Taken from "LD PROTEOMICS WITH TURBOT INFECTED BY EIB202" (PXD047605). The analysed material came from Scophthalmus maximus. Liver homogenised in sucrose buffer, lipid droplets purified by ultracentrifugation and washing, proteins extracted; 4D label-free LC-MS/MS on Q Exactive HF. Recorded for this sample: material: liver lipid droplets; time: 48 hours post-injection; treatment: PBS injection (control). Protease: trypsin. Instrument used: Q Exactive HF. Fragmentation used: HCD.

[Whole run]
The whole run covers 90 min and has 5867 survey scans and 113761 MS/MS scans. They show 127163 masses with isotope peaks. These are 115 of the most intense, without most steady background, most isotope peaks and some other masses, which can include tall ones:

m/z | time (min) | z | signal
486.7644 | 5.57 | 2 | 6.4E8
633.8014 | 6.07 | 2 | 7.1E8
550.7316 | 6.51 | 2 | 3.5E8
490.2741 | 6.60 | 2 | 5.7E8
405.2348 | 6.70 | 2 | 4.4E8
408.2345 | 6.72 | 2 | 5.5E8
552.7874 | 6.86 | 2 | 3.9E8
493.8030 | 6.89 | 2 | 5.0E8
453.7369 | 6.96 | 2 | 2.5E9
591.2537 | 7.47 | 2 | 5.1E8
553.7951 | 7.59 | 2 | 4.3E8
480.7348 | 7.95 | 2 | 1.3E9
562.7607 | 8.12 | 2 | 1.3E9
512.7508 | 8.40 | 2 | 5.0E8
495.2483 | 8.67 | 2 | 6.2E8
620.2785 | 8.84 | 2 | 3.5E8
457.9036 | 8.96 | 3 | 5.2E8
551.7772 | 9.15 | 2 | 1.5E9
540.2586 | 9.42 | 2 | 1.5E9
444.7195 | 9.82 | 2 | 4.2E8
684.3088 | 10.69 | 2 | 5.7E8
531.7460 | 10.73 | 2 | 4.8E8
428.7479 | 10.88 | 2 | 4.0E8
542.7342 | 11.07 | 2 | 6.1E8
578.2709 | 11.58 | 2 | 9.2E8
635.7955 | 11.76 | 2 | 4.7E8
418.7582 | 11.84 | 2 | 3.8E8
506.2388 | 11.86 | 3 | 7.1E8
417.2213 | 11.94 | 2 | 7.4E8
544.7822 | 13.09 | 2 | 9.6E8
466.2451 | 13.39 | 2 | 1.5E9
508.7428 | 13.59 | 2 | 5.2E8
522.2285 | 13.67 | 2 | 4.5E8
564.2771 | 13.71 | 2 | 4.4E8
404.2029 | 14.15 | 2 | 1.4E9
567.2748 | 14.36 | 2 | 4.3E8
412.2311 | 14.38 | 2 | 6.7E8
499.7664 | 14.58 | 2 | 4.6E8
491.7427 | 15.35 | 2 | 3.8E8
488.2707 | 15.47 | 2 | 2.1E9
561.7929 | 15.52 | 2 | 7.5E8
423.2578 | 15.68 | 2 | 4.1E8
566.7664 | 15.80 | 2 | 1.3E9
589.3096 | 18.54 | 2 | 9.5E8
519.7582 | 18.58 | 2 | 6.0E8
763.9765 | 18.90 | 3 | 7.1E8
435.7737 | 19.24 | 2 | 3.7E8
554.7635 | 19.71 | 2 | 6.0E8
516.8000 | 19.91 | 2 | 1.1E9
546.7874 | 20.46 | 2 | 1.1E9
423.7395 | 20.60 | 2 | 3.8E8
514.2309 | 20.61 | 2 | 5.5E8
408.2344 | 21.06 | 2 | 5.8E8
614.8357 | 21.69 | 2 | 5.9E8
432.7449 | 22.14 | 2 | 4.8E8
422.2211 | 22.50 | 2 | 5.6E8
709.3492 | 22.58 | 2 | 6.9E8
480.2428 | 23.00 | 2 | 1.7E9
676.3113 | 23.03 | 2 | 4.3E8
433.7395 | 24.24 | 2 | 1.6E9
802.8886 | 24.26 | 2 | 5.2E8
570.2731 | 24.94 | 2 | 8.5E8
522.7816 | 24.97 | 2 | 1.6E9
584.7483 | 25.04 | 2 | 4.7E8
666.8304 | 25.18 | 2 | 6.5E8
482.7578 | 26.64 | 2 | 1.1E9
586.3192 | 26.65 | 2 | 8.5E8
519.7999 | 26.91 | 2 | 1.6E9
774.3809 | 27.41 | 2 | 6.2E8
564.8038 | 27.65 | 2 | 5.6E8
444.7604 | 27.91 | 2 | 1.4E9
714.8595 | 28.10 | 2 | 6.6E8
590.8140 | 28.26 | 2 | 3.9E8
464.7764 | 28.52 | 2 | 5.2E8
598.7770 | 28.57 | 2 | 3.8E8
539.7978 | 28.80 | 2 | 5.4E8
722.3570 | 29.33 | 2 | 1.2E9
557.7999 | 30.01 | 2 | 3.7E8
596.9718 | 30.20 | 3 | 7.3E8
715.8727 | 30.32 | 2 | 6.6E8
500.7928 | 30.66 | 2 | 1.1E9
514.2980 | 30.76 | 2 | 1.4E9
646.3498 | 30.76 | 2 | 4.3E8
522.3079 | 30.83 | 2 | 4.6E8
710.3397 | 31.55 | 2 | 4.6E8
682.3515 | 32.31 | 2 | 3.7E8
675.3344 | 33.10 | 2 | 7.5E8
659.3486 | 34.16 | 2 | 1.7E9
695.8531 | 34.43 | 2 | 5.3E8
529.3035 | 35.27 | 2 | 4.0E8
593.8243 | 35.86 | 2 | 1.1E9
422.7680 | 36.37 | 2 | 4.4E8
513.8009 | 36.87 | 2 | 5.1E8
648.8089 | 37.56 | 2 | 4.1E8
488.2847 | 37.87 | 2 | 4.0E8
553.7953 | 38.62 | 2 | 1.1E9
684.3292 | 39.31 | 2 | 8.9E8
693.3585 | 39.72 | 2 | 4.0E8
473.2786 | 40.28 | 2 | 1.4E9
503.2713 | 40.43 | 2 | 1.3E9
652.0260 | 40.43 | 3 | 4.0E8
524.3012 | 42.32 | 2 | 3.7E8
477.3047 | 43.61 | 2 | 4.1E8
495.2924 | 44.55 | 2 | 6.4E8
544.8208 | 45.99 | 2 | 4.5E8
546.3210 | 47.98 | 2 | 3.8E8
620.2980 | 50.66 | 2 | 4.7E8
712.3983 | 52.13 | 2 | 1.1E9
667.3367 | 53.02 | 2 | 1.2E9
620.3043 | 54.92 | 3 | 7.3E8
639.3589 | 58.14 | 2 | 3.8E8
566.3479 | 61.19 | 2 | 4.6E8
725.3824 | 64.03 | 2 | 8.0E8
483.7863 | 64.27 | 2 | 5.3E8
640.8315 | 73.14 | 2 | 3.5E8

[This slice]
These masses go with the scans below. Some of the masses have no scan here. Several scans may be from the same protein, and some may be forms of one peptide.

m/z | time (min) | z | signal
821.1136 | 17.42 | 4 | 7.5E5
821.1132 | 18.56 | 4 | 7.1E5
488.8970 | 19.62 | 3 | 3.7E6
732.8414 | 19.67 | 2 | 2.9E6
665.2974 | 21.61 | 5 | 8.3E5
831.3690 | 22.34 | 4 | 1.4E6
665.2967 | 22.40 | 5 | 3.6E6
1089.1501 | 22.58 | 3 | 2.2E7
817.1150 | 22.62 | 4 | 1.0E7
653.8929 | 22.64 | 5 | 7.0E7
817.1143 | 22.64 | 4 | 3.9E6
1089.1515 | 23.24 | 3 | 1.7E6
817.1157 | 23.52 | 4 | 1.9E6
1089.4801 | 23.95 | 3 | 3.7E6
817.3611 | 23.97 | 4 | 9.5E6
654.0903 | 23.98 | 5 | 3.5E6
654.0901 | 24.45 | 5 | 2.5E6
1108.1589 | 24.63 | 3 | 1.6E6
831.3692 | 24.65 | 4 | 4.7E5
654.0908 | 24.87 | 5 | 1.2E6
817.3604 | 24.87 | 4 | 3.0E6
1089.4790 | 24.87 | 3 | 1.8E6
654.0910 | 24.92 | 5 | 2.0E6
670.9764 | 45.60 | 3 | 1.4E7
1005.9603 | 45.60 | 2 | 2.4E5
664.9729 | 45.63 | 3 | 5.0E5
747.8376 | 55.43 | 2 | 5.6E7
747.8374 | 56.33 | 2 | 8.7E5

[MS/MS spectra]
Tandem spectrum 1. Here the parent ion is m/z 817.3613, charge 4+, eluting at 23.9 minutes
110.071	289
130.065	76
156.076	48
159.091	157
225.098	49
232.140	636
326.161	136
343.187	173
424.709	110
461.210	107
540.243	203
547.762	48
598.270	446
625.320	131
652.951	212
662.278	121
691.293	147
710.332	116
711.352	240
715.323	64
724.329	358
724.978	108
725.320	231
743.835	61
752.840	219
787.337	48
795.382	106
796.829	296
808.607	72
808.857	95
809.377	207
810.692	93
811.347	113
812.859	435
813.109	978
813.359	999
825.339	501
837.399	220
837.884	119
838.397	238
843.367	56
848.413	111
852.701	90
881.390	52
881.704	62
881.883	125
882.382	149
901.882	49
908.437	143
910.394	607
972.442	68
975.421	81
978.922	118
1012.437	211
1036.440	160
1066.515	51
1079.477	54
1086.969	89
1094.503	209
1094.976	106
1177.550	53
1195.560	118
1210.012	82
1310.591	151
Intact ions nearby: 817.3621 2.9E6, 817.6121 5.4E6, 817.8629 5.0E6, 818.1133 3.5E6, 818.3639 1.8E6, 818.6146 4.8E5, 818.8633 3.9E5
Proposed peptides:
#1 WRPGQPDAWTN(+0.98)HGLGPGDEDC(+57.02)AHLHNDGR (prob. 99%)
From: Putative C-type lectin domain family 10 member A-like (SMAX5B_004486, A0A2U9B070)
What each peak is:
110.071,imm(H)
159.091,imm(W)
232.140,y2
326.161,b2-NH3
343.187,b2
424.709,y7++
461.210,y4
540.243,y9++
547.762,b9++
598.270,y5
625.320,b5
652.951,y18+++
662.278,y11++
691.293,y19+++
711.352,y6
715.323,b12-H2O++
724.329,b12++
724.978,y20+++
743.835,b13-H2O++
752.840,b13++
796.829,y14++
809.377,b14++
812.859,precursor-H2O++++
813.109,precursor-NH3++++
813.359,precursor-NH3++++ M+1
825.339,y15++
837.399,b7
837.884,b15++
838.397,b7 M+1
848.413,y7
852.701,b23+++
881.883,y16++
882.382,y16++ M+1
901.882,y17-NH3++
908.437,b8
910.394,y17++
972.442,b18++
975.421,y27+++
978.922,y18++
1012.437,b27+++
1036.440,y19++
1079.477,y9
1086.969,y20++
1177.550,b10-H2O
1195.560,b10
1210.012,b22++
1310.591,b11

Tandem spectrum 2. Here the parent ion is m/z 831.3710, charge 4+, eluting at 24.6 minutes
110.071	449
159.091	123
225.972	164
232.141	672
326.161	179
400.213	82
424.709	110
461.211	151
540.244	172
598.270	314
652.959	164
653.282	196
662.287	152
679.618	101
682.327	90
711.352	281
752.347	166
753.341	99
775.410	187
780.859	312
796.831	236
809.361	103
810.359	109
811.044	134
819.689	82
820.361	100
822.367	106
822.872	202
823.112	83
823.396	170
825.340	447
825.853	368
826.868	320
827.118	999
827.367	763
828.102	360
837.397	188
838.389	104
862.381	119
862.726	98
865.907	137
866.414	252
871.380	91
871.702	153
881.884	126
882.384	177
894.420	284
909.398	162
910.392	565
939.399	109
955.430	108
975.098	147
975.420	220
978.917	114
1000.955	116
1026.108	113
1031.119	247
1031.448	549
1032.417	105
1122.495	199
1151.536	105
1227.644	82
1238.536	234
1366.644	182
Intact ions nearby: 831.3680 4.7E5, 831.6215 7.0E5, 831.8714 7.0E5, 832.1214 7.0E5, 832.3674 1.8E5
Proposed peptides:
#1 (+57.02)-WRPGQPDAWTNHGLGPGDEDC(+57.02)AHLHNDGR (prob. 40%)
#2 WRPGQPD(+57.02)AWTNHGLGPGDEDC(+57.02)AHLHNDGR (prob. 10%)
The peaks do not settle the modification site.
From: Putative C-type lectin domain family 10 member A-like (SMAX5B_004486, A0A2U9B070), if the peptide is right
What each peak is (top candidate):
110.071,imm(H)
159.091,imm(W)
232.141,y2
400.213,b2
424.709,y7++
461.211,y4
540.244,y9++
598.270,y5
652.959,y18+++
653.282,y11-H2O++
662.287,y11++
711.352,y6
752.347,b12++
780.859,b13++
796.831,y14++
810.359,y22+++
825.340,y15++
826.868,precursor-H2O++++
827.118,precursor-NH3++++
827.367,precursor-NH3++++ M+1
837.397,b14++
865.907,b15++
866.414,b15++ M+1
871.380,b23+++
881.884,y16++
882.384,y16++ M+1
894.420,b7
910.392,y17++
975.098,y27+++
978.917,y18++
1031.119,b27+++
1031.448,b27+++ M+1
1122.495,b20++
1151.536,b9
1366.644,b11

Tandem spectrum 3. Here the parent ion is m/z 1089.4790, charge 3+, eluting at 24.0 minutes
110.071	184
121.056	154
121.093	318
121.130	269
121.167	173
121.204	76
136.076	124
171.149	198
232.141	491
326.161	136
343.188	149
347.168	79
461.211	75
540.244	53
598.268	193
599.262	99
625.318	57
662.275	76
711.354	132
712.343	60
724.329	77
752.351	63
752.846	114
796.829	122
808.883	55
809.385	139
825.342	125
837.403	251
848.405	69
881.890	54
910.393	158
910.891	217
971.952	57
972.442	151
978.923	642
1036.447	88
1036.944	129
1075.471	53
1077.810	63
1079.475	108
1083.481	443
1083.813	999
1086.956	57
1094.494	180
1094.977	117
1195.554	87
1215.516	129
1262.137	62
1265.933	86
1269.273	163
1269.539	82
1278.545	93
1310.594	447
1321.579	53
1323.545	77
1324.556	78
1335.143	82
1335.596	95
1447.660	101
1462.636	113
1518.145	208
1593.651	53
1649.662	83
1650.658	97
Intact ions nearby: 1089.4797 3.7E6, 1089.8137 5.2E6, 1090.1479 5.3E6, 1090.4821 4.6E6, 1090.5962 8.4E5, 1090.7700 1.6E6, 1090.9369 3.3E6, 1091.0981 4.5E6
The same neutral mass as scan 1, at another charge and at about the same time. Shared peaks include that scan's y11++, y14++, y15++, y16++, y17++, y18++, y19++ and y20++.
Proposed peptides:
#1 WRPGQPDAWTN(+0.98)HGLGPGDEDC(+57.02)AHLHNDGR (prob. 99%)
From: Putative C-type lectin domain family 10 member A-like (SMAX5B_004486, A0A2U9B070)
What each peak is:
110.071,imm(H)
232.141,y2
326.161,b2-NH3
343.188,b2
347.168,y3
461.211,y4
540.244,y9++
598.268,y5
625.318,b5
662.275,y11++
711.354,y6
724.329,b12++
752.846,b13++
796.829,y14++
809.385,b14++
825.342,y15++
837.403,b7
848.405,y7
881.890,y16++
910.393,y17++
910.891,y17++ M+1
972.442,b18++
978.923,y18++
1036.447,y19++
1036.944,y19++ M+1
1079.475,y9
1083.481,precursor-H2O+++
1083.813,precursor-NH3+++
1086.956,y20++
1094.494,b20++
1195.554,b10
1215.516,y22++
1269.539,b23-H2O++
1278.545,b23++
1310.594,b11
1321.579,y24++
1323.545,y11
1324.556,y11 M+1
1447.660,b12
1462.636,y27++
1518.145,b27++
1649.662,y15
1650.658,y15 M+1

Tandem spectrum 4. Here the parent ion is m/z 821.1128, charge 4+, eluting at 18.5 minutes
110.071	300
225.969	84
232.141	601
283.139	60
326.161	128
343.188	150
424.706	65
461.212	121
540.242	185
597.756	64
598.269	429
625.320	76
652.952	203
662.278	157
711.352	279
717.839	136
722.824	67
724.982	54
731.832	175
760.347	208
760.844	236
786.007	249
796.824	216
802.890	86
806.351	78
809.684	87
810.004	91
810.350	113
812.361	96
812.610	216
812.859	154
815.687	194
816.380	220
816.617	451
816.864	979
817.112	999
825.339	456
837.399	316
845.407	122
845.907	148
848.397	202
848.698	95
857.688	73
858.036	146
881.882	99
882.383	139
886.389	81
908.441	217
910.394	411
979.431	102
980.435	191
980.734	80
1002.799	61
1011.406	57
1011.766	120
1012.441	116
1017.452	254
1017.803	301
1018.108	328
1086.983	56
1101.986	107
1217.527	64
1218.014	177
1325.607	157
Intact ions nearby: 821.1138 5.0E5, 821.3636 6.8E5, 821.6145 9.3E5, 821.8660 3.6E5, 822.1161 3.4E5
Relative to scan 1, this peptide measures about 15.01 Da heavier. Recurring here: that scan's y7++, y9++, y11++, y14++, y15++, y16++, y17++ and y18+++. Shifted by that mass, divided by the ion's charge: that scan's b11 to 1325.607, b12++ to 731.832, b13++ to 760.347, b22++ to 1217.527, b23+++ to 857.688.
Proposed peptides:
#1 WRPGQPDAW(+15.99)TNHGLGPGDEDC(+57.02)AHLHNDGR (prob. 70%)
From: Putative C-type lectin domain family 10 member A-like (SMAX5B_004486, A0A2U9B070), if the peptide is right
What each peak is:
110.071,imm(H)
232.141,y2
283.139,int(PGQ)
326.161,b2-NH3
343.188,b2
424.706,y7++
461.212,y4
540.242,y9++
597.756,y10++
598.269,y5
625.320,b5
652.952,y18+++
662.278,y11++
711.352,y6
722.824,b12-H2O++
731.832,b12++
760.347,b13++
760.844,b13++ M+1
796.824,y14++
815.687,y22+++
816.617,precursor-H2O++++
816.864,precursor-NH3++++
817.112,precursor-NH3++++ M+1
825.339,y15++
837.399,b7
845.407,b15++
845.907,b15++ M+1
857.688,b23+++
881.882,y16++
882.383,y16++ M+1
886.389,y24+++
908.441,b8
910.394,y17++
980.435,y27+++
1017.452,b27+++
1101.986,b20++
1217.527,b22++
1325.607,b11

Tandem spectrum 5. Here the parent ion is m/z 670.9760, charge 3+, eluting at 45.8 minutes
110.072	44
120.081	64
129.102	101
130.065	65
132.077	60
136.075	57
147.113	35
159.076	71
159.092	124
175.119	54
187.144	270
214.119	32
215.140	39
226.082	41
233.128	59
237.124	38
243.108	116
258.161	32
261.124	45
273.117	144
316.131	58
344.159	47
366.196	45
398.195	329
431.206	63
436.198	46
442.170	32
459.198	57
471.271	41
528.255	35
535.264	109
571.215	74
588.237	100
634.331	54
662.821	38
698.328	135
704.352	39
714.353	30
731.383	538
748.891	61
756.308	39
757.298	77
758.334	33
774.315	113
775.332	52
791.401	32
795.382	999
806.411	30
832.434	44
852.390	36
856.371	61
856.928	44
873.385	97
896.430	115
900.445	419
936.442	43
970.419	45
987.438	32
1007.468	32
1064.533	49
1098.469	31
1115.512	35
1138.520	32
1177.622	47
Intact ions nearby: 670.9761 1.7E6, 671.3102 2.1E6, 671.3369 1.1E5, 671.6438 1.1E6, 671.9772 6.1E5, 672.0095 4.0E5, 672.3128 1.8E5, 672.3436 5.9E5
Proposed peptides:
#1 TGNWEWVNQTPYVM(+15.99)NR (prob. 99%)
From: Putative C-type lectin domain family 10 member A-like (SMAX5B_004486, A0A2U9B070)
What each peak is:
136.075,imm(Y)
159.076,b2
159.092,imm(W)
175.119,y1
214.119,int(VN)
233.128,int(PY-CO)
243.108,int(NQ)
261.124,int(PY)
273.117,b3
316.131,int(WE)
344.159,int(NQT)
366.196,y6-CH4SO++
398.195,y6++
431.206,a4
436.198,y3
442.170,b4-NH3
459.198,b4
471.271,y4-CH4SO
528.255,int(WVNQ)
535.264,y4
571.215,b5-NH3
588.237,b5
634.331,y5-CH4SO
698.328,y5
731.383,y6-CH4SO
756.308,b6-H2O
757.298,b6-NH3
774.315,b6
795.382,y6
832.434,y7-CH4SO
856.371,b7-NH3
873.385,b7
896.430,y7
970.419,b8-NH3
987.438,b8
1007.468,y8-NH3
1098.469,b9-NH3
1138.520,y9

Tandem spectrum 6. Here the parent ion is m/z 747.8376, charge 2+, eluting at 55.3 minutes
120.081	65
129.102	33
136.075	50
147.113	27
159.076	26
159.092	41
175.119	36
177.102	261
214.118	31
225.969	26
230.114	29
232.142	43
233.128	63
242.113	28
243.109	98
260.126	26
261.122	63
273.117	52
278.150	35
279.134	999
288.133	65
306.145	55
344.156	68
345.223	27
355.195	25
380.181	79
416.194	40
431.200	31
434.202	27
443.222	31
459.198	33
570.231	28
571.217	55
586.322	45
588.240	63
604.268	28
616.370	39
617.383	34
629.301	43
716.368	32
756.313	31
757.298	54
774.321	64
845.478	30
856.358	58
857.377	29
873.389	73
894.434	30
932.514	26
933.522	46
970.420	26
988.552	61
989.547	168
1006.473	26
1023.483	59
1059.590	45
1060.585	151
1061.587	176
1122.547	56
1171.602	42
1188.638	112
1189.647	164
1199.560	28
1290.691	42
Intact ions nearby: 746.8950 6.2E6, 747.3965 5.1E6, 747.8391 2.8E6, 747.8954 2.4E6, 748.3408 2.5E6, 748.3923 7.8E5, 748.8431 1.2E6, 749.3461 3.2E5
Against scan 5, this peptide measures about 516.25 Da lighter. Shared peaks include scan 5's b2, b3, b4, b5, b6 and b7. Moved by the same mass: scan 5's y6 to 279.134 (y2 here), y7 to 380.181 (y3 here).
Proposed peptides:
#1 TGNWEWVNQTPY (prob. 99%)
From: Putative C-type lectin domain family 10 member A-like (SMAX5B_004486, A0A2U9B070)
What each peak is:
136.075,imm(Y)
159.076,b2
159.092,imm(W)
261.122,y2-H2O
273.117,b3
279.134,y2
344.156,int(NQT)
380.181,y3
431.200,a4
443.222,int(VNQT)
459.198,b4
570.231,b5-H2O
571.217,b5-NH3
588.240,b5
604.268,y5-H2O
756.313,b6-H2O
757.298,b6-NH3
774.321,b6
856.358,b7-NH3
873.389,b7

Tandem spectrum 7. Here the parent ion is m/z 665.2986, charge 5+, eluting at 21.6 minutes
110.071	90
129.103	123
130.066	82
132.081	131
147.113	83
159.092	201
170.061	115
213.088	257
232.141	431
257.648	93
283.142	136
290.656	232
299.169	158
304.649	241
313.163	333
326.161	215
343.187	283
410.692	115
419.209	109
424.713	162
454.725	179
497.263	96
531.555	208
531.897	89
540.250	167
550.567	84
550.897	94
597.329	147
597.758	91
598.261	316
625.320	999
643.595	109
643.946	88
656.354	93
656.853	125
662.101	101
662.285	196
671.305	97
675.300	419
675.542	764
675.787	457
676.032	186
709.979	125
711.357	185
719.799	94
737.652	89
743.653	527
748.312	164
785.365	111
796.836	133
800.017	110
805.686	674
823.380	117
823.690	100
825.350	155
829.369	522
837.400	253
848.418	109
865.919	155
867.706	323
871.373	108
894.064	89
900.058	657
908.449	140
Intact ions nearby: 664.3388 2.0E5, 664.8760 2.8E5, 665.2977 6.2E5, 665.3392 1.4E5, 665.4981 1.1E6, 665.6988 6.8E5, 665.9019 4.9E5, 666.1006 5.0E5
Against scan 1, the neutral mass is about 56.04 Da heavier. Recurring here: that scan's y5, y6, y7, y7++, y9++, y11++, y14++ and y15++. Shifted by that mass, divided by the ion's charge: scan 1's b15++ to 865.919, b23+++ to 871.373, y19+++ to 709.979, y20+++ to 743.653.
Proposed peptides:
#1 WRPGQPDAWTNH(+57.02)GLGPGDEDC(+57.02)AHLHNDGR (prob. 65%)
From: Putative C-type lectin domain family 10 member A-like (SMAX5B_004486, A0A2U9B070), if the peptide is right
What each peak is:
110.071,imm(H)
159.092,imm(W)
213.088,int(PD)
232.141,y2
283.142,int(PGQ)
304.649,b5-NH3++
313.163,b5++
326.161,b2-NH3
343.187,b2
410.692,b7-NH3++
419.209,b7++
424.713,y7++
454.725,b8++
497.263,b4
531.555,y14+++
540.250,y9++
550.567,y15+++
550.897,y15+++ M+1
597.329,a5
597.758,y10++
598.261,y5
625.320,b5
662.285,y11++
709.979,y19+++
711.357,y6
719.799,y12++
743.653,y20+++
748.312,y13++
796.836,y14++
805.686,y21+++
825.350,y15++
829.369,y22+++
837.400,b7
848.418,y7
865.919,b15++
867.706,y23+++
871.373,b23+++
900.058,y24+++
908.449,b8

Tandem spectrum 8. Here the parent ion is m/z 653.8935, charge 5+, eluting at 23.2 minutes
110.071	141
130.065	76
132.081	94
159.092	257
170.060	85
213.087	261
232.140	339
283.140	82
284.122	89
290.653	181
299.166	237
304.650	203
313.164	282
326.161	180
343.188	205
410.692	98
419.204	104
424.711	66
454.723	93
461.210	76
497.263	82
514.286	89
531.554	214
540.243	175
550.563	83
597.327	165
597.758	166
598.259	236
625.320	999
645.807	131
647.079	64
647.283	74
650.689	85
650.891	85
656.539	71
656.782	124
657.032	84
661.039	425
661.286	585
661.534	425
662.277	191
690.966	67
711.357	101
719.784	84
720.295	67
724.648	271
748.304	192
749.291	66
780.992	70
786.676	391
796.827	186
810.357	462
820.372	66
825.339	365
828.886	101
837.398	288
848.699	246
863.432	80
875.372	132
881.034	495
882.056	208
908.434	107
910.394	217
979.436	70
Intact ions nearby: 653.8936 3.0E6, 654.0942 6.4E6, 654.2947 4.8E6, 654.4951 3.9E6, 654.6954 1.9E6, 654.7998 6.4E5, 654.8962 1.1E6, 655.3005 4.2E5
Compared with scan 3, this peptide measures about 0.98 Da lighter. The peaks in common include scan 3's y2, y4, y6, y9++, y11++, y14++, y15++ and y17++.
Proposed peptides:
#1 WRPGQPDAWTNHGLGPGDEDC(+57.02)AHLHNDGR (prob. 99%)
From: Putative C-type lectin domain family 10 member A-like (SMAX5B_004486, A0A2U9B070)
What each peak is:
110.071,imm(H)
159.092,imm(W)
213.087,int(PD)
232.140,y2
283.140,int(PGQ)
284.122,int(PDA)
304.650,b5-NH3++
313.164,b5++
326.161,b2-NH3
343.188,b2
410.692,b7-NH3++
419.204,b7++
424.711,y7++
454.723,b8++
461.210,y4
497.263,b4
531.554,y14+++
540.243,y9++
550.563,y15+++
597.327,a5
597.758,y10++
598.259,y10++ M+1
625.320,b5
662.277,y11++
690.966,y19+++
711.357,y6
719.784,y12++
724.648,y20+++
748.304,y13++
786.676,y21+++
796.827,y14++
810.357,y22+++
820.372,b7-NH3
825.339,y15++
828.886,b15-NH3++
837.398,b7
848.699,y23+++
908.434,b8
910.394,y17++

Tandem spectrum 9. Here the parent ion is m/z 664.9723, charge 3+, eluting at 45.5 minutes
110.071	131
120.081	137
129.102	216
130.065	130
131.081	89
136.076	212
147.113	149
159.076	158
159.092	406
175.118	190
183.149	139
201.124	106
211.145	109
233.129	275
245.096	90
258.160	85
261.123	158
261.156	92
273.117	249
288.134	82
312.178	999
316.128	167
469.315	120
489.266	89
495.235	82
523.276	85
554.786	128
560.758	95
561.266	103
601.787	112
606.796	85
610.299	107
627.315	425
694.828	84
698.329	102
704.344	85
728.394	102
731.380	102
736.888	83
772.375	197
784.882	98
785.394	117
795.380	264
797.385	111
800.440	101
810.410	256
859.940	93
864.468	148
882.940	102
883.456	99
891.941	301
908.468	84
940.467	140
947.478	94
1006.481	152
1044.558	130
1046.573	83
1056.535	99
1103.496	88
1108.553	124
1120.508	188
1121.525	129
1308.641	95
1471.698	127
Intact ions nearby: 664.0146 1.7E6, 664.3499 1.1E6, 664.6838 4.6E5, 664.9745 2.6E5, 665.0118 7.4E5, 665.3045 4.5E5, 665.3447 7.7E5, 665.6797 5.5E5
Compared with scan 5, the neutral mass is about 18.01 Da lighter. Recurring here: scan 5's b2, b3, y1, y5 and y6. Moved by the same mass: that scan's y9 to 1120.508.
Proposed peptides:
#1 TGNWEWVNQT(-18.01)PYVM(+15.99)NR (prob. 85%)
From: Putative C-type lectin domain family 10 member A-like (SMAX5B_004486, A0A2U9B070)
What each peak is:
131.081,a2
136.076,imm(Y)
159.076,b2
159.092,imm(W)
175.118,y1
273.117,b3
495.235,y8-NH3++
560.758,y9++
601.787,y10-NH3++
610.299,y10++
694.828,y11-NH3++
698.329,y5
731.380,y6-CH4SO
795.380,y6
1006.481,y8
1103.496,y9-NH3
1120.508,y9

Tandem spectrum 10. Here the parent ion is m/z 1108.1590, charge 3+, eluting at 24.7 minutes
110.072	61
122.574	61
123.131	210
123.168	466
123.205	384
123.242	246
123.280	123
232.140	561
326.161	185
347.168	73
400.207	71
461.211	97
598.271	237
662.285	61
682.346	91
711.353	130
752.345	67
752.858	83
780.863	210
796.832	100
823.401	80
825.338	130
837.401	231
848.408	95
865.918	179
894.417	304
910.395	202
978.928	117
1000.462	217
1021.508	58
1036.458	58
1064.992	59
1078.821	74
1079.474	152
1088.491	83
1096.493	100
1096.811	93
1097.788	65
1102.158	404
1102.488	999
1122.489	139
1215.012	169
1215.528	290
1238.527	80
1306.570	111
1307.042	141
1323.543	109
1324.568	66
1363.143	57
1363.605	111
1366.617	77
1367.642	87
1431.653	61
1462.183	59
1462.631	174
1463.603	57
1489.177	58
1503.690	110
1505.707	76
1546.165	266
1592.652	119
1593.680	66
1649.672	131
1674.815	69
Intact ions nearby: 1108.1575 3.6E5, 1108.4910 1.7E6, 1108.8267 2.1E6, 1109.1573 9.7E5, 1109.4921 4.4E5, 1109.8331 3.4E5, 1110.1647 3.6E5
Relative to scan 8, this peptide measures about 57.02 Da heavier. Recurring here: scan 8's y2, y4, y6, y11++, y14++, y15++ and y17++. Shifted by that mass: that scan's b2 to 400.207, b5 to 682.346, b7 to 894.417.
Proposed peptides:
#1 (+57.02)-WRPGQPDAWTNHGLGPGDEDC(+57.02)AHLHNDGR (prob. 55%)
From: Putative C-type lectin domain family 10 member A-like (SMAX5B_004486, A0A2U9B070), if the peptide is right
What each peak is:
110.072,imm(H)
232.140,y2
347.168,y3
400.207,b2
461.211,y4
598.271,y5
662.285,y11++
682.346,b5
711.353,y6
752.345,b12++
780.863,b13++
796.832,y14++
825.338,y15++
837.401,b14++
848.408,y7
865.918,b15++
894.417,b7
910.395,y17++
978.928,y18++
1000.462,b18++
1064.992,b19++
1079.474,y9
1102.158,precursor-H2O+++
1102.488,precursor-NH3+++
1122.489,b20++
1215.012,y22++
1306.570,b23++
1323.543,y11
1366.617,b11
1431.653,b25++
1503.690,b12
1546.165,b27++
1592.652,y14
1649.672,y15

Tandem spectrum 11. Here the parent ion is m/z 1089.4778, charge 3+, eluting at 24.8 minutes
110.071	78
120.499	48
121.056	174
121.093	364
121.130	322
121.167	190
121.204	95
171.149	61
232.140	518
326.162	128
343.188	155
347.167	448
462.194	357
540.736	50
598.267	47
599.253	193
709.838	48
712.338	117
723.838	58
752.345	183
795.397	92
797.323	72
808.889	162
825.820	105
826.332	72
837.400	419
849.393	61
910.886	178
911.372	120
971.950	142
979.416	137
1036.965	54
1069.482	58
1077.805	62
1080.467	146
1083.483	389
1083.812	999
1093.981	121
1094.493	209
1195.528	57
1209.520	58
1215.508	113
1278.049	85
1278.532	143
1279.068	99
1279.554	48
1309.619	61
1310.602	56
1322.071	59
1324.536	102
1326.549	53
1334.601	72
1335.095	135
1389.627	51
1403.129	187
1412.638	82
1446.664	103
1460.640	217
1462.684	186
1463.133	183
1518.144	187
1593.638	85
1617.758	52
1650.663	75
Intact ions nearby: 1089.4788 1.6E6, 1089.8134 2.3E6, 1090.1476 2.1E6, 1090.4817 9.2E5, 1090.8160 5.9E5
Same precursor as scan 3. A modification may sit on another residue here, which would move the fragments between the two sites. Shared peaks include scan 3's b2, b7, b27++, y2, y3 and y22++.
Proposed peptides:
#1 WRPGQPDAWTNHGLGPGDEDC(+57.02)AHLHN(+0.98)DGR (prob. 99%)
From: Putative C-type lectin domain family 10 member A-like (SMAX5B_004486, A0A2U9B070)
What each peak is:
110.071,imm(H)
232.140,y2
326.162,b2-NH3
343.188,b2
347.167,y3
462.194,y4
540.736,y9++
599.253,y5
712.338,y6
723.838,b12++
752.345,b13++
797.323,y14++
808.889,b14++
837.400,b7
849.393,y7
910.886,y17++
971.950,b18++
979.416,y18++
1080.467,y9
1083.483,precursor-H2O+++
1083.812,precursor-NH3+++
1093.981,b20++
1209.520,b22++
1215.508,y22++
1278.049,b23++
1309.619,b11
1324.536,y11
1334.601,b24++
1335.095,b24++ M+1
1403.129,b25++
1446.664,b12
1460.640,b26++
1518.144,b27++
1593.638,y14
1650.663,y15

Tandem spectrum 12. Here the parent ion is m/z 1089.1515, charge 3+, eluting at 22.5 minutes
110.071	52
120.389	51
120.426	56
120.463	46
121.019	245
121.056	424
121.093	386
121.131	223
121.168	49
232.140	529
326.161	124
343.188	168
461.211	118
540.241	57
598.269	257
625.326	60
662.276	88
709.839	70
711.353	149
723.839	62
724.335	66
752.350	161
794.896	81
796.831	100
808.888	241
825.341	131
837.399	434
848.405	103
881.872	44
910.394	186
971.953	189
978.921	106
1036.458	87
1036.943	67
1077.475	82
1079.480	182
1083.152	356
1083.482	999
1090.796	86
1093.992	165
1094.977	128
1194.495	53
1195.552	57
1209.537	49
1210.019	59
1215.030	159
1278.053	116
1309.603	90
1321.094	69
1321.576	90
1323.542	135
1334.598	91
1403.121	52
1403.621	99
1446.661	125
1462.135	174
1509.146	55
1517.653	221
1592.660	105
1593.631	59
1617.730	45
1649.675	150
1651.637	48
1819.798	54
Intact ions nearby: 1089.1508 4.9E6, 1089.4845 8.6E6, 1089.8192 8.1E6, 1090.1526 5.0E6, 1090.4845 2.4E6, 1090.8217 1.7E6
The same neutral mass as scan 8, at another charge. The peaks in common include that scan's y2, y4, y6, y9++, y11++, y14++, y15++ and y17++.
Proposed peptides:
#1 WRPGQPDAWTNHGLGPGDEDC(+57.02)AHLHNDGR (prob. 99%)
From: Putative C-type lectin domain family 10 member A-like (SMAX5B_004486, A0A2U9B070)
What each peak is:
110.071,imm(H)
232.140,y2
326.161,b2-NH3
343.188,b2
461.211,y4
540.241,y9++
598.269,y5
625.326,b5
662.276,y11++
711.353,y6
723.839,b12++
724.335,b12++ M+1
752.350,b13++
796.831,y14++
808.888,b14++
825.341,y15++
837.399,b7
848.405,y7
881.872,y16++
910.394,y17++
971.953,b18++
978.921,y18++
1036.458,b19++
1077.475,b9-NH3
1079.480,y9
1083.152,precursor-H2O+++
1083.482,precursor-NH3+++
1093.992,b20++
1194.495,y10
1195.552,b10
1209.537,b22++
1215.030,y22++
1278.053,b23++
1309.603,b11
1323.542,y11
1334.598,b24++
1403.121,b25++
1403.621,b25++ M+1
1446.661,b12
1462.135,y27++
1509.146,b27-NH3++
1517.653,b27++
1592.660,y14
1649.675,y15
1819.798,y17

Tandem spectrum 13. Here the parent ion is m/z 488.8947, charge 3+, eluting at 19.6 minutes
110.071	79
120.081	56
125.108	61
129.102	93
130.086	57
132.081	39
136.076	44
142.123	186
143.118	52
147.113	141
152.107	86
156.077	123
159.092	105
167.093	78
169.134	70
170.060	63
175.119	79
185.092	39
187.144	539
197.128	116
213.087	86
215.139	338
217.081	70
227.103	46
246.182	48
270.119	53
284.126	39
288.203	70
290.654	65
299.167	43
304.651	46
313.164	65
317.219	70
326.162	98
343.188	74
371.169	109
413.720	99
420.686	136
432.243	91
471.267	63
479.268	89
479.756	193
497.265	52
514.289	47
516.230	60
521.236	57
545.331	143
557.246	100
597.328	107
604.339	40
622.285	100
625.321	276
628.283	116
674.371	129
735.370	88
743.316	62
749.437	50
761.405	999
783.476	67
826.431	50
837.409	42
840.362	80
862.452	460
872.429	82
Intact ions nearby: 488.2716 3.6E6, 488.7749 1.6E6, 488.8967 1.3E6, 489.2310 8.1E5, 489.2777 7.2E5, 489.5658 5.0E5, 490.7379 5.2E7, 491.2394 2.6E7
Compared with scan 8, this peptide measures about 1800.77 Da lighter. Recurring here: scan 8's b2, b4, b5, b5++ and b7.
Proposed peptides:
#1 WRPGQPDAWTNH (prob. 99%)
From: Putative C-type lectin domain family 10 member A-like (SMAX5B_004486, A0A2U9B070)
What each peak is:
110.071,imm(H)
156.077,y1
159.092,imm(W)
270.119,y2
284.126,int(PDA)
304.651,b5-NH3++
313.164,b5++
326.162,b2-NH3
343.188,b2
371.169,y3
420.686,y7++
497.265,b4
557.246,y4
597.328,a5
625.321,b5
628.283,y5
743.316,y6
837.409,b7
840.362,y7

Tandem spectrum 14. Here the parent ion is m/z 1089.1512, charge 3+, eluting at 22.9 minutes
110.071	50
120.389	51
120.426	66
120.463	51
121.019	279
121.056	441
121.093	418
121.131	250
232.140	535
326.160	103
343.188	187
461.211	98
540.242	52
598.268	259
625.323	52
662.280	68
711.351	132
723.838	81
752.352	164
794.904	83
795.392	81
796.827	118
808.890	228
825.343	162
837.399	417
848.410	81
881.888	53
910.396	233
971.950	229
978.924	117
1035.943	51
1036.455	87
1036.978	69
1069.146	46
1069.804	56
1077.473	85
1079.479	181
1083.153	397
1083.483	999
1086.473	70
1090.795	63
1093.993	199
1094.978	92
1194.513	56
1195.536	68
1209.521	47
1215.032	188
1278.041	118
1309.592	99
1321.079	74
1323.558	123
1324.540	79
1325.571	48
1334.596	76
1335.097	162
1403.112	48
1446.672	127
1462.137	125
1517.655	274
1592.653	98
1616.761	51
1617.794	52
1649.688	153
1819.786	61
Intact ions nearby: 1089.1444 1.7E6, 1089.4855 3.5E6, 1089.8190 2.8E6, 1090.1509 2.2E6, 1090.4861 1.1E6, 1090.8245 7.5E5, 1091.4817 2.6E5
The same neutral mass as scan 8, at another charge and at about the same time. Recurring here: that scan's y2, y4, y6, y9++, y11++, y14++, y15++ and y17++.
Proposed peptides:
#1 WRPGQPDAWTNHGLGPGDEDC(+57.02)AHLHNDGR (prob. 99%)
From: Putative C-type lectin domain family 10 member A-like (SMAX5B_004486, A0A2U9B070)
What each peak is:
110.071,imm(H)
232.140,y2
326.160,b2-NH3
343.188,b2
461.211,y4
540.242,y9++
598.268,y5
625.323,b5
662.280,y11++
711.351,y6
723.838,b12++
752.352,b13++
796.827,y14++
808.890,b14++
825.343,y15++
837.399,b7
848.410,y7
881.888,y16++
910.396,y17++
971.950,b18++
978.924,y18++
1035.943,y19++
1036.455,b19++
1077.473,b9-NH3
1079.479,y9
1083.153,precursor-H2O+++
1083.483,precursor-NH3+++
1086.473,y20++
1093.993,b20++
1194.513,y10
1209.521,b22++
1215.032,y22++
1278.041,b23++
1309.592,b11
1321.079,y24++
1323.558,y11
1325.571,b24-H2O++
1334.596,b24++
1335.097,b24++ M+1
1403.112,b25++
1446.672,b12
1462.137,y27++
1517.655,b27++
1592.653,y14
1616.761,b14
1649.688,y15
1819.786,y17

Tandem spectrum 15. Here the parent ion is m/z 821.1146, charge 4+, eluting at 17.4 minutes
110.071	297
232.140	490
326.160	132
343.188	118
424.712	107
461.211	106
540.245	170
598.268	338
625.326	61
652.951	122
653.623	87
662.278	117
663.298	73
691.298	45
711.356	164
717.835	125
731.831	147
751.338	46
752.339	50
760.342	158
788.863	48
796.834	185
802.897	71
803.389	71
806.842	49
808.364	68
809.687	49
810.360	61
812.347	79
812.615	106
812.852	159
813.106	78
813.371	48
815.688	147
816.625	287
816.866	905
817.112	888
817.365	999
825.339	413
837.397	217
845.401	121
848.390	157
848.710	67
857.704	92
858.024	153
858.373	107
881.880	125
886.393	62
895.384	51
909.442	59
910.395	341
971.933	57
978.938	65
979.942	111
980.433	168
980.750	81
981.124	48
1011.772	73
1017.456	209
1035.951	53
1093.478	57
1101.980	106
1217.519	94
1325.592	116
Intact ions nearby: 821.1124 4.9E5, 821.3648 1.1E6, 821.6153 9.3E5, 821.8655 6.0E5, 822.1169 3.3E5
Relative to scan 12, this peptide measures about 16.00 Da heavier. The peaks in common include that scan's y6, y9++, y11++, y14++, y15++, y16++, y17++ and y18++. Shifted by that mass, divided by the ion's charge: that scan's b11 to 1325.592, b12++ to 731.831, b13++ to 760.342, b18++ to 979.942, b20++ to 1101.980.
Proposed peptides:
#1 WRPGQPDAW(+15.99)TNHGLGPGDEDC(+57.02)AHLHNDGR (prob. 60%)
#2 WRP(+15.99)GQPDAWTNHGLGPGDEDC(+57.02)AHLHNDGR (prob. 5%)
The peaks do not settle the modification site.
From: Putative C-type lectin domain family 10 member A-like (SMAX5B_004486, A0A2U9B070), if the peptide is right
What each peak is (top candidate):
110.071,imm(H)
232.140,y2
326.160,b2-NH3
343.188,b2
424.712,y7++
461.211,y4
540.245,y9++
598.268,y5
625.326,b5
652.951,y18+++
653.623,b18+++
662.278,y11++
663.298,b11++
711.356,y6
731.831,b12++
751.338,b13-H2O++
760.342,b13++
796.834,y14++
808.364,b14-NH3++
815.688,y22+++
816.625,precursor-H2O++++
816.866,precursor-NH3++++
817.112,precursor-NH3++++ M+1
817.365,precursor-NH3++++ M+2
825.339,y15++
837.397,b7
845.401,b15++
857.704,b23+++
881.880,y16++
886.393,y24+++
895.384,b24+++
910.395,y17++
978.938,y18++
979.942,b18++
980.433,y27+++
1017.456,b27+++
1035.951,y19++
1093.478,b9-NH3
1101.980,b20++
1217.519,b22++
1325.592,b11

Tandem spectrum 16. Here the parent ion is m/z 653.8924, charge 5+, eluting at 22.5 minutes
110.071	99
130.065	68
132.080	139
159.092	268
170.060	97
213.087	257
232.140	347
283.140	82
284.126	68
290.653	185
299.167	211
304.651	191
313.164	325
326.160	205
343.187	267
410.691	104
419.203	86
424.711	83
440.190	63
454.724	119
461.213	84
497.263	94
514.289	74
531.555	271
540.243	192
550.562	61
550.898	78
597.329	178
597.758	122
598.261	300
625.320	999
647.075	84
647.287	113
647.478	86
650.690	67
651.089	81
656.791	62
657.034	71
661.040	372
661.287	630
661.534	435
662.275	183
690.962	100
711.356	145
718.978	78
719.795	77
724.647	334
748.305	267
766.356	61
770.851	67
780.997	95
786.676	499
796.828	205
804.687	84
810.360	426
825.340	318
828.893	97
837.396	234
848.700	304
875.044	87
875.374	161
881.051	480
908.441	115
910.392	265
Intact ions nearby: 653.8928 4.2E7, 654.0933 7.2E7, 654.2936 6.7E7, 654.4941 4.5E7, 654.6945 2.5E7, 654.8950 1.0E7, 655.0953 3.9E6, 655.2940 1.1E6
Same precursor as scan 8. Recurring here: that scan's y15++, y15+++, y17++, y19+++, y20+++, y21+++, y22+++ and y23+++.
Proposed peptides:
#1 WRPGQPDAWTNHGLGPGDEDC(+57.02)AHLHNDGR (prob. 99%)
From: Putative C-type lectin domain family 10 member A-like (SMAX5B_004486, A0A2U9B070)
What each peak is:
110.071,imm(H)
159.092,imm(W)
213.087,int(PD)
232.140,y2
283.140,int(PGQ)
284.126,int(PDA)
304.651,b5-NH3++
313.164,b5++
326.160,b2-NH3
343.187,b2
410.691,b7-NH3++
419.203,b7++
424.711,y7++
454.724,b8++
461.213,y4
497.263,b4
531.555,y14+++
540.243,y9++
550.562,y15+++
550.898,y15+++ M+1
597.329,a5
597.758,y10++
598.261,y5
625.320,b5
662.275,y11++
690.962,y19+++
711.356,y6
719.795,y12++
724.647,y20+++
748.305,y13++
786.676,y21+++
796.828,y14++
810.360,y22+++
825.340,y15++
828.893,b15-NH3++
837.396,b7
848.700,y23+++
881.051,y24+++
908.441,b8
910.392,y17++

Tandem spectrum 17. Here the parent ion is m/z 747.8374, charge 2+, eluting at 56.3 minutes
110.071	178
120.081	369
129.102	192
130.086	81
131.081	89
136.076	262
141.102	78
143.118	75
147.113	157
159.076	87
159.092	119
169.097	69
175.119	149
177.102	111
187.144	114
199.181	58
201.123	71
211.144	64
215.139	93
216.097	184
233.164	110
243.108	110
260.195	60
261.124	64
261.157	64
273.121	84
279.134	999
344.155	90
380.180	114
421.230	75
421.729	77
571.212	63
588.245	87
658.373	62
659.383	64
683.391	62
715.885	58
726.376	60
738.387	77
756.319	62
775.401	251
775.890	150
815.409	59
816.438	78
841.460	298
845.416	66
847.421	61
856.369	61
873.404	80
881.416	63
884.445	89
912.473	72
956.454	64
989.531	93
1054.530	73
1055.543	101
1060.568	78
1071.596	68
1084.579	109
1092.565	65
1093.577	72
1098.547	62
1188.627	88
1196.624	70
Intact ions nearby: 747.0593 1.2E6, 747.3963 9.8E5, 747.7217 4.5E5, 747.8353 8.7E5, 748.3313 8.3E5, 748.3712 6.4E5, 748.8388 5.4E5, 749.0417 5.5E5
The same precursor as scan 6. Recurring here: that scan's b2, b3, b5, b7, y2 and y3.
Proposed peptides:
#1 TGNWEWVNQTPY (prob. 99%)
From: Putative C-type lectin domain family 10 member A-like (SMAX5B_004486, A0A2U9B070)
What each peak is:
131.081,a2
136.076,imm(Y)
159.076,b2
159.092,imm(W)
261.124,y2-H2O
273.121,b3
279.134,y2
344.155,int(NQT)
380.180,y3
571.212,b5-NH3
588.245,b5
756.319,b6-H2O
856.369,b7-NH3
873.404,b7

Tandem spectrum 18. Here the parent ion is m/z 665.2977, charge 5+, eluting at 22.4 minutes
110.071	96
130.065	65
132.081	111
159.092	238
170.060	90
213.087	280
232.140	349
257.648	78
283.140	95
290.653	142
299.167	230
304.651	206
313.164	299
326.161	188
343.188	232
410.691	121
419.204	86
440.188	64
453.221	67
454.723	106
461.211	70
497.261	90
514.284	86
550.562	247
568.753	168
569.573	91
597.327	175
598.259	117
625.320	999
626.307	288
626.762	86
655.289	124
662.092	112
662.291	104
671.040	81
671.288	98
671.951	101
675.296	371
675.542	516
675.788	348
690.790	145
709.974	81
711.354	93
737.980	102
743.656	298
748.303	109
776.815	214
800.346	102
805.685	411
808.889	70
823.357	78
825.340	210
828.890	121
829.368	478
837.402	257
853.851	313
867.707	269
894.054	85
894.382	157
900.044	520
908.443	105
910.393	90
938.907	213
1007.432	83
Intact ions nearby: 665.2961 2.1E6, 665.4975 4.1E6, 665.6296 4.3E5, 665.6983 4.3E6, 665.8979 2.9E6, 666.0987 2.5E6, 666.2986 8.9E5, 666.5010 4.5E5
Compared with scan 12, the neutral mass is about 57.02 Da heavier. Shared peaks include scan 12's b2, b5, b7, b14++, y2, y4 and y6. Moved by the same mass, divided by the ion's charge: that scan's y9++ to 568.753, y11++ to 690.790, y14++ to 825.340, y15++ to 853.851, y16++ to 910.393.
Proposed peptides:
#1 WRPGQPDAWTNHGLGPGDEDC(+57.02)AH(+57.02)LHNDGR (prob. 50%)
#2 WRPGQPDAWTNHGLGPGDEDC(+57.02)AHLH(+57.02)NDGR (prob. 20%)
The peaks do not settle the modification site.
From: Putative C-type lectin domain family 10 member A-like (SMAX5B_004486, A0A2U9B070), if the peptide is right
What each peak is (top candidate):
110.071,imm(H)
159.092,imm(W)
213.087,int(PD)
232.140,y2
283.140,int(PGQ)
304.651,b5-NH3++
313.164,b5++
326.161,y8+++
343.188,b2
410.691,b7-NH3++
419.204,b7++
453.221,y7++
454.723,b8++
461.211,y4
497.261,b4
550.562,y14+++
568.753,y9++
569.573,y15+++
597.327,a5
625.320,b5
671.951,y18+++
690.790,y11++
709.974,y19+++
711.354,y6
743.656,y20+++
748.303,y12++
776.815,y13++
805.685,y21+++
808.889,b14++
825.340,y14++
828.890,b15-NH3++
829.368,y22+++
837.402,b7
853.851,y15++
867.707,y23+++
908.443,b8
910.393,y16++
938.907,y17++
1007.432,y18++

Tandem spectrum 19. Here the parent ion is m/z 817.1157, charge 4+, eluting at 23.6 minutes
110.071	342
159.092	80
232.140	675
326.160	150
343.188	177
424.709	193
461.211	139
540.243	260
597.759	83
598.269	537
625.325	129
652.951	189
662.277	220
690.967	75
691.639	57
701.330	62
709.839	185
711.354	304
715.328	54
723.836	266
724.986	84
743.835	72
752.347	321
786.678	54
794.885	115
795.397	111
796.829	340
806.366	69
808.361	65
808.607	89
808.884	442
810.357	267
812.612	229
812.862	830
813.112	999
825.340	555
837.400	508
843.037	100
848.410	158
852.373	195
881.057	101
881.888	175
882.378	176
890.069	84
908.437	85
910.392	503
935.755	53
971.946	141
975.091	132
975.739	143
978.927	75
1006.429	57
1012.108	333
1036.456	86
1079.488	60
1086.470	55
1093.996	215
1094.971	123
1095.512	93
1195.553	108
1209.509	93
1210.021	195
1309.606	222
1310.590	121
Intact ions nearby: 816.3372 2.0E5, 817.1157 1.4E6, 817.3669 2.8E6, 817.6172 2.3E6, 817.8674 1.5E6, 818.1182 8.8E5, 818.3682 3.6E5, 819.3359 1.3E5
Same neutral mass as scan 12, at another charge. Shared peaks include that scan's y9, y9++, y11++, y14++, y15++, y16++, y17++ and y18++.
Proposed peptides:
#1 WRPGQPDAWTNHGLGPGDEDC(+57.02)AHLHNDGR (prob. 99%)
From: Putative C-type lectin domain family 10 member A-like (SMAX5B_004486, A0A2U9B070)
What each peak is:
110.071,imm(H)
159.092,imm(W)
232.140,y2
326.160,b2-NH3
343.188,b2
424.709,y7++
461.211,y4
540.243,y9++
597.759,y10++
598.269,y5
625.325,b5
652.951,y18+++
662.277,y11++
690.967,y19+++
711.354,y6
715.328,b12-NH3++
723.836,b12++
743.835,b13-NH3++
752.347,b13++
786.678,y21+++
796.829,y14++
808.884,b14++
810.357,y22+++
812.612,precursor-H2O++++
812.862,precursor-NH3++++
813.112,precursor-NH3++++ M+1
825.340,y15++
837.400,b7
848.410,y7
852.373,b23+++
881.057,y24+++
881.888,y16++
890.069,b24+++
908.437,b8
910.392,y17++
935.755,b25+++
971.946,b18++
975.091,y27+++
978.927,y18++
1012.108,b27+++
1036.456,b19++
1079.488,y9
1086.470,y20++
1093.996,b20++
1195.553,b10
1209.509,b22++
1309.606,b11

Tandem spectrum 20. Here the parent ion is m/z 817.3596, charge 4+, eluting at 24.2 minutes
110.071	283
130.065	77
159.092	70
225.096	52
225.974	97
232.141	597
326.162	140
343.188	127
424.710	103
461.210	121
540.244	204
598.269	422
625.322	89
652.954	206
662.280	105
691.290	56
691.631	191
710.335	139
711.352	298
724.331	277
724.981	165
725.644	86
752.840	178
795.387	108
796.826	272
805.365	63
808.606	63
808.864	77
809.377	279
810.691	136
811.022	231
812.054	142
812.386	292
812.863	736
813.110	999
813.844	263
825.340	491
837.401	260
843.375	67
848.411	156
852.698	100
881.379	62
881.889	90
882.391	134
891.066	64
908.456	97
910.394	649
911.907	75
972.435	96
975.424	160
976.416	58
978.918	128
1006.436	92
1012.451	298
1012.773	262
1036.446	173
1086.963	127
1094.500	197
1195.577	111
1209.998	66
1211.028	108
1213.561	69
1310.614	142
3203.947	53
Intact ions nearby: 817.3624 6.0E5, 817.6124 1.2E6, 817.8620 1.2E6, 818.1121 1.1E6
The same neutral mass as scan 11, at another charge. A modification may sit on another residue here, which would move the fragments between the two sites. Shared peaks include that scan's b2, b7 and y2.
Proposed peptides:
#1 WRPGQPDAWTN(+0.98)HGLGPGDEDC(+57.02)AHLHNDGR (prob. 98%)
From: Putative C-type lectin domain family 10 member A-like (SMAX5B_004486, A0A2U9B070)
What each peak is:
110.071,imm(H)
159.092,imm(W)
232.141,y2
326.162,b2-NH3
343.188,b2
424.710,y7++
461.210,y4
540.244,y9++
598.269,y5
625.322,b5
652.954,y18+++
662.280,y11++
691.290,y19+++
691.631,b19+++
711.352,y6
724.331,b12++
724.981,y20+++
752.840,b13++
796.826,y14++
809.377,b14++
810.691,y22+++
811.022,y22+++ M+1
812.863,precursor-H2O++++
813.110,precursor-NH3++++
825.340,y15++
837.401,b7
848.411,y7
852.698,b23+++
881.379,y24+++
881.889,y16++
882.391,y16++ M+1
910.394,y17++
972.435,b18++
975.424,y27+++
978.918,y18++
1012.451,b27+++
1036.446,y19++
1086.963,y20++
1094.500,b9
1195.577,b10
1209.998,b22++
1310.614,b11

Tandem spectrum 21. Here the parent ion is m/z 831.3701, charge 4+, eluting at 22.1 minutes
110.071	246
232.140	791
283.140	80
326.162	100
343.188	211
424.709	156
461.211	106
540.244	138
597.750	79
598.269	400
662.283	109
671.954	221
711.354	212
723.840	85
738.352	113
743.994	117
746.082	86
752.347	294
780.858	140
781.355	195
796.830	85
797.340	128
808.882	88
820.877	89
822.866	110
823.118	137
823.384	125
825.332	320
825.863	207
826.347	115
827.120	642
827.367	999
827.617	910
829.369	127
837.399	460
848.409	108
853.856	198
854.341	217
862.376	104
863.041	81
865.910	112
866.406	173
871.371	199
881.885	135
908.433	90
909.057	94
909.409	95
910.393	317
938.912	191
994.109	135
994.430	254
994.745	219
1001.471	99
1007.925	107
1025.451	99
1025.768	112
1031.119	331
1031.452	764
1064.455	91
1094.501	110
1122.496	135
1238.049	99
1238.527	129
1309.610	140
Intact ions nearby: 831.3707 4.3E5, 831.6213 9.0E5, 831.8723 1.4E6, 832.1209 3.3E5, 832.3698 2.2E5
Against scan 19, the neutral mass is about 57.02 Da heavier. The peaks in common include scan 19's y7++, y9++, y10++, y11++, y14++, y15++, y16++ and y17++. Moved by the same mass, divided by the ion's charge: scan 19's b12++ to 752.347, b13++ to 780.858, b20++ to 1122.496, b23+++ to 871.371, b27+++ to 1031.119.
Proposed peptides:
#1 WRPGQPDAWTNH(+57.02)GLGPGDEDC(+57.02)AHLHNDGR (prob. 75%)
From: Putative C-type lectin domain family 10 member A-like (SMAX5B_004486, A0A2U9B070), if the peptide is right
What each peak is:
110.071,imm(H)
232.140,y2
283.140,int(PGQ)
326.162,b2-NH3
343.188,b2
424.709,y7++
461.211,y4
540.244,y9++
597.750,y10++
598.269,y5
662.283,y11++
671.954,y18+++
711.354,y6
752.347,b12++
780.858,b13++
781.355,b13++ M+1
796.830,y14++
825.332,y15++
827.120,precursor-NH3++++
827.367,precursor-NH3++++ M+1
827.617,precursor-NH3++++ M+2
829.369,y22+++
837.399,b7
848.409,y7
865.910,b15++
866.406,b15++ M+1
871.371,b23+++
881.885,y16++
908.433,b8
910.393,y17++
994.109,y27+++
1031.119,b27+++
1031.452,b27+++ M+1
1064.455,y19++
1122.496,b20++
1309.610,b11

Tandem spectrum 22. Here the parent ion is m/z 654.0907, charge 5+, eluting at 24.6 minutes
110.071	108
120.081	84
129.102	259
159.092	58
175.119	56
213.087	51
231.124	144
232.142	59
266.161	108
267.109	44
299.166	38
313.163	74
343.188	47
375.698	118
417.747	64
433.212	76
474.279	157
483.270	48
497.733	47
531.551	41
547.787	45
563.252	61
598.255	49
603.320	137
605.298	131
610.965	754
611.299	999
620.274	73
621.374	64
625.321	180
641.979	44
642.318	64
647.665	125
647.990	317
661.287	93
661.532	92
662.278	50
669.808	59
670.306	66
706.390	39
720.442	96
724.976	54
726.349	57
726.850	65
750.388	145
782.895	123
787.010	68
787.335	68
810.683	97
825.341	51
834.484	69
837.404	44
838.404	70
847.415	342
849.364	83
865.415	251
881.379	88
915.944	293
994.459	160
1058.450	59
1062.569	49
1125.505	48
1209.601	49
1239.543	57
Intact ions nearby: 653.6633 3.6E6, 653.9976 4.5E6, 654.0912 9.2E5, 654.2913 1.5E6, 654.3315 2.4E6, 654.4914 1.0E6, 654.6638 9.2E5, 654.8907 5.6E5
Same neutral mass as scan 1, in a different charge state. Recurring here: that scan's b2, b5, b7, y2, y11++, y15++ and y20+++.
Proposed peptides:
#1 WRPGQPDAWTN(+0.98)HGLGPGDEDC(+57.02)AHLHNDGR (prob. 65%)
#2 WRPGQPDAWTNHGLGPGDEDC(+57.02)AHLHNDGR via the M+1 peak (prob. 15%)
Either deamidation, or the instrument picked a heavier isotope.
From: Putative C-type lectin domain family 10 member A-like (SMAX5B_004486, A0A2U9B070), if the peptide is right
What each peak is (top candidate):
110.071,imm(H)
159.092,imm(W)
175.119,y1
232.142,y2
313.163,b5++
343.188,b2
531.551,y14+++
625.321,b5
662.278,y11++
724.976,y20+++
787.010,y21+++
810.683,y22+++
825.341,y15++
837.404,b7
881.379,y24+++

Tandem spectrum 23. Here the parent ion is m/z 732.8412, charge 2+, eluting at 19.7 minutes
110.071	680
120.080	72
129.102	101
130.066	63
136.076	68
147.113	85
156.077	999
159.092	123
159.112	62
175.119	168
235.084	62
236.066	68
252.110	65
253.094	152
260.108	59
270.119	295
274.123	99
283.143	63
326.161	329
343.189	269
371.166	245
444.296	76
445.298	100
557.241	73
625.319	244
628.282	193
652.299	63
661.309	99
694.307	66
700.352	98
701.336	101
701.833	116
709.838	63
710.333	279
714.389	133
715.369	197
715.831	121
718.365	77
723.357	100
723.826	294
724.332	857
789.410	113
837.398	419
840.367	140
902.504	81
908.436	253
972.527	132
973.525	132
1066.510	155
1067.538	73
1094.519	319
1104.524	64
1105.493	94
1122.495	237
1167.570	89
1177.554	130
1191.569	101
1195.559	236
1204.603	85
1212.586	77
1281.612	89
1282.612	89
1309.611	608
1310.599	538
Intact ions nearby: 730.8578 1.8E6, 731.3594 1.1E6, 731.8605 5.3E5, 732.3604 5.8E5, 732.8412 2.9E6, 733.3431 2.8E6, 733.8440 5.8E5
The same neutral mass as scan 13, at another charge and at about the same time. Recurring here: scan 13's b5, b7, y1, y2, y3, y4, y5 and y7.
Proposed peptides:
#1 WRPGQPDAWTNH (prob. 99%)
From: Putative C-type lectin domain family 10 member A-like (SMAX5B_004486, A0A2U9B070)
What each peak is:
110.071,imm(H)
156.077,y1
159.092,imm(W)
252.110,y2-H2O
253.094,y2-NH3
270.119,y2
326.161,b2-NH3
343.189,b2
371.166,y3
557.241,y4
625.319,b5
628.282,y5
723.826,precursor-H2O++
724.332,precursor-NH3++
837.398,b7
840.367,y7
908.436,b8
1094.519,b9
1122.495,y10
1167.570,a10
1177.554,b10-H2O
1195.559,b10
1281.612,a11
1282.612,a11 M+1
1309.611,b11

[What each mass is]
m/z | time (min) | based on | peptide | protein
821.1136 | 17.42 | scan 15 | WRPGQPDAW(+15.99)TNHGLGPGDEDC(+57.02)AHLHNDGR (uncertain) | Putative C-type lectin domain family 10 member A-like (A0A2U9B070), if the peptide is right
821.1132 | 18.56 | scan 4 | WRPGQPDAW(+15.99)TNHGLGPGDEDC(+57.02)AHLHNDGR (uncertain) | Putative C-type lectin domain family 10 member A-like (A0A2U9B070), if the peptide is right
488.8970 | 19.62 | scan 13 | WRPGQPDAWTNH | Putative C-type lectin domain family 10 member A-like (A0A2U9B070)
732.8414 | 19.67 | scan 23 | WRPGQPDAWTNH | Putative C-type lectin domain family 10 member A-like (A0A2U9B070)
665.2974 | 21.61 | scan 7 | WRPGQPDAWTNH(+57.02)GLGPGDEDC(+57.02)AHLHNDGR (uncertain) | Putative C-type lectin domain family 10 member A-like (A0A2U9B070), if the peptide is right
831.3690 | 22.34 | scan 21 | WRPGQPDAWTNH(+57.02)GLGPGDEDC(+57.02)AHLHNDGR (uncertain) | Putative C-type lectin domain family 10 member A-like (A0A2U9B070), if the peptide is right
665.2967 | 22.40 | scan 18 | WRPGQPDAWTNHGLGPGDEDC(+57.02)AH(+57.02)LHNDGR (uncertain) | Putative C-type lectin domain family 10 member A-like (A0A2U9B070), if the peptide is right
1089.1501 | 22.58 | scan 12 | WRPGQPDAWTNHGLGPGDEDC(+57.02)AHLHNDGR | Putative C-type lectin domain family 10 member A-like (A0A2U9B070)
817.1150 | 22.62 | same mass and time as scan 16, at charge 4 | WRPGQPDAWTNHGLGPGDEDC(+57.02)AHLHNDGR | Putative C-type lectin domain family 10 member A-like (A0A2U9B070)
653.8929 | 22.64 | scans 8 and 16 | WRPGQPDAWTNHGLGPGDEDC(+57.02)AHLHNDGR | Putative C-type lectin domain family 10 member A-like (A0A2U9B070)
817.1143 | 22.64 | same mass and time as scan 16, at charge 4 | WRPGQPDAWTNHGLGPGDEDC(+57.02)AHLHNDGR | Putative C-type lectin domain family 10 member A-like (A0A2U9B070)
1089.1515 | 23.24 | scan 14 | WRPGQPDAWTNHGLGPGDEDC(+57.02)AHLHNDGR | Putative C-type lectin domain family 10 member A-like (A0A2U9B070)
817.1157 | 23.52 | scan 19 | WRPGQPDAWTNHGLGPGDEDC(+57.02)AHLHNDGR | Putative C-type lectin domain family 10 member A-like (A0A2U9B070)
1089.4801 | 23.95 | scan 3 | WRPGQPDAWTN(+0.98)HGLGPGDEDC(+57.02)AHLHNDGR | Putative C-type lectin domain family 10 member A-like (A0A2U9B070)
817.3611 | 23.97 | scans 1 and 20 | WRPGQPDAWTN(+0.98)HGLGPGDEDC(+57.02)AHLHNDGR | Putative C-type lectin domain family 10 member A-like (A0A2U9B070)
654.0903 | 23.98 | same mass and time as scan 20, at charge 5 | WRPGQPDAWTN(+0.98)HGLGPGDEDC(+57.02)AHLHNDGR | Putative C-type lectin domain family 10 member A-like (A0A2U9B070)
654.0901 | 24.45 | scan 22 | WRPGQPDAWTN(+0.98)HGLGPGDEDC(+57.02)AHLHNDGR (uncertain) | Putative C-type lectin domain family 10 member A-like (A0A2U9B070), if the peptide is right
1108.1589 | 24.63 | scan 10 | (+57.02)-WRPGQPDAWTNHGLGPGDEDC(+57.02)AHLHNDGR (uncertain) | Putative C-type lectin domain family 10 member A-like (A0A2U9B070), if the peptide is right
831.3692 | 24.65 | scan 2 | (+57.02)-WRPGQPDAWTNHGLGPGDEDC(+57.02)AHLHNDGR (only a guess) | Putative C-type lectin domain family 10 member A-like (A0A2U9B070), if the peptide is right
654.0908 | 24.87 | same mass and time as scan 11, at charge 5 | WRPGQPDAWTNHGLGPGDEDC(+57.02)AHLHN(+0.98)DGR | Putative C-type lectin domain family 10 member A-like (A0A2U9B070)
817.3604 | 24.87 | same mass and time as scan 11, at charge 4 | WRPGQPDAWTNHGLGPGDEDC(+57.02)AHLHN(+0.98)DGR | Putative C-type lectin domain family 10 member A-like (A0A2U9B070)
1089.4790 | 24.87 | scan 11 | WRPGQPDAWTNHGLGPGDEDC(+57.02)AHLHN(+0.98)DGR | Putative C-type lectin domain family 10 member A-like (A0A2U9B070)
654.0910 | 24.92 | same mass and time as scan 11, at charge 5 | WRPGQPDAWTNHGLGPGDEDC(+57.02)AHLHN(+0.98)DGR | Putative C-type lectin domain family 10 member A-like (A0A2U9B070)
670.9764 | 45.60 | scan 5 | TGNWEWVNQTPYVM(+15.99)NR | Putative C-type lectin domain family 10 member A-like (A0A2U9B070)
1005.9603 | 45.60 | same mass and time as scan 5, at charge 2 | TGNWEWVNQTPYVM(+15.99)NR | Putative C-type lectin domain family 10 member A-like (A0A2U9B070)
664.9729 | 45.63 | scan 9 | TGNWEWVNQT(-18.01)PYVM(+15.99)NR | Putative C-type lectin domain family 10 member A-like (A0A2U9B070)
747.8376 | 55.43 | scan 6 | TGNWEWVNQTPY | Putative C-type lectin domain family 10 member A-like (A0A2U9B070)
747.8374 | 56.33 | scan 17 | TGNWEWVNQTPY | Putative C-type lectin domain family 10 member A-like (A0A2U9B070)

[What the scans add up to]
- Scans 1, 3, 5, 6, 8, 9, 11, 12, 13, 14, 16, 17, 19, 20 and 23: 4 peptides of Putative C-type lectin domain family 10 member A-like (SMAX5B_004486, A0A2U9B070). These scans cover residues 365-380 and 383-411 of its 432 residues. Scans 2, 4, 7, 10, 15, 18, 21 and 22 may belong here too.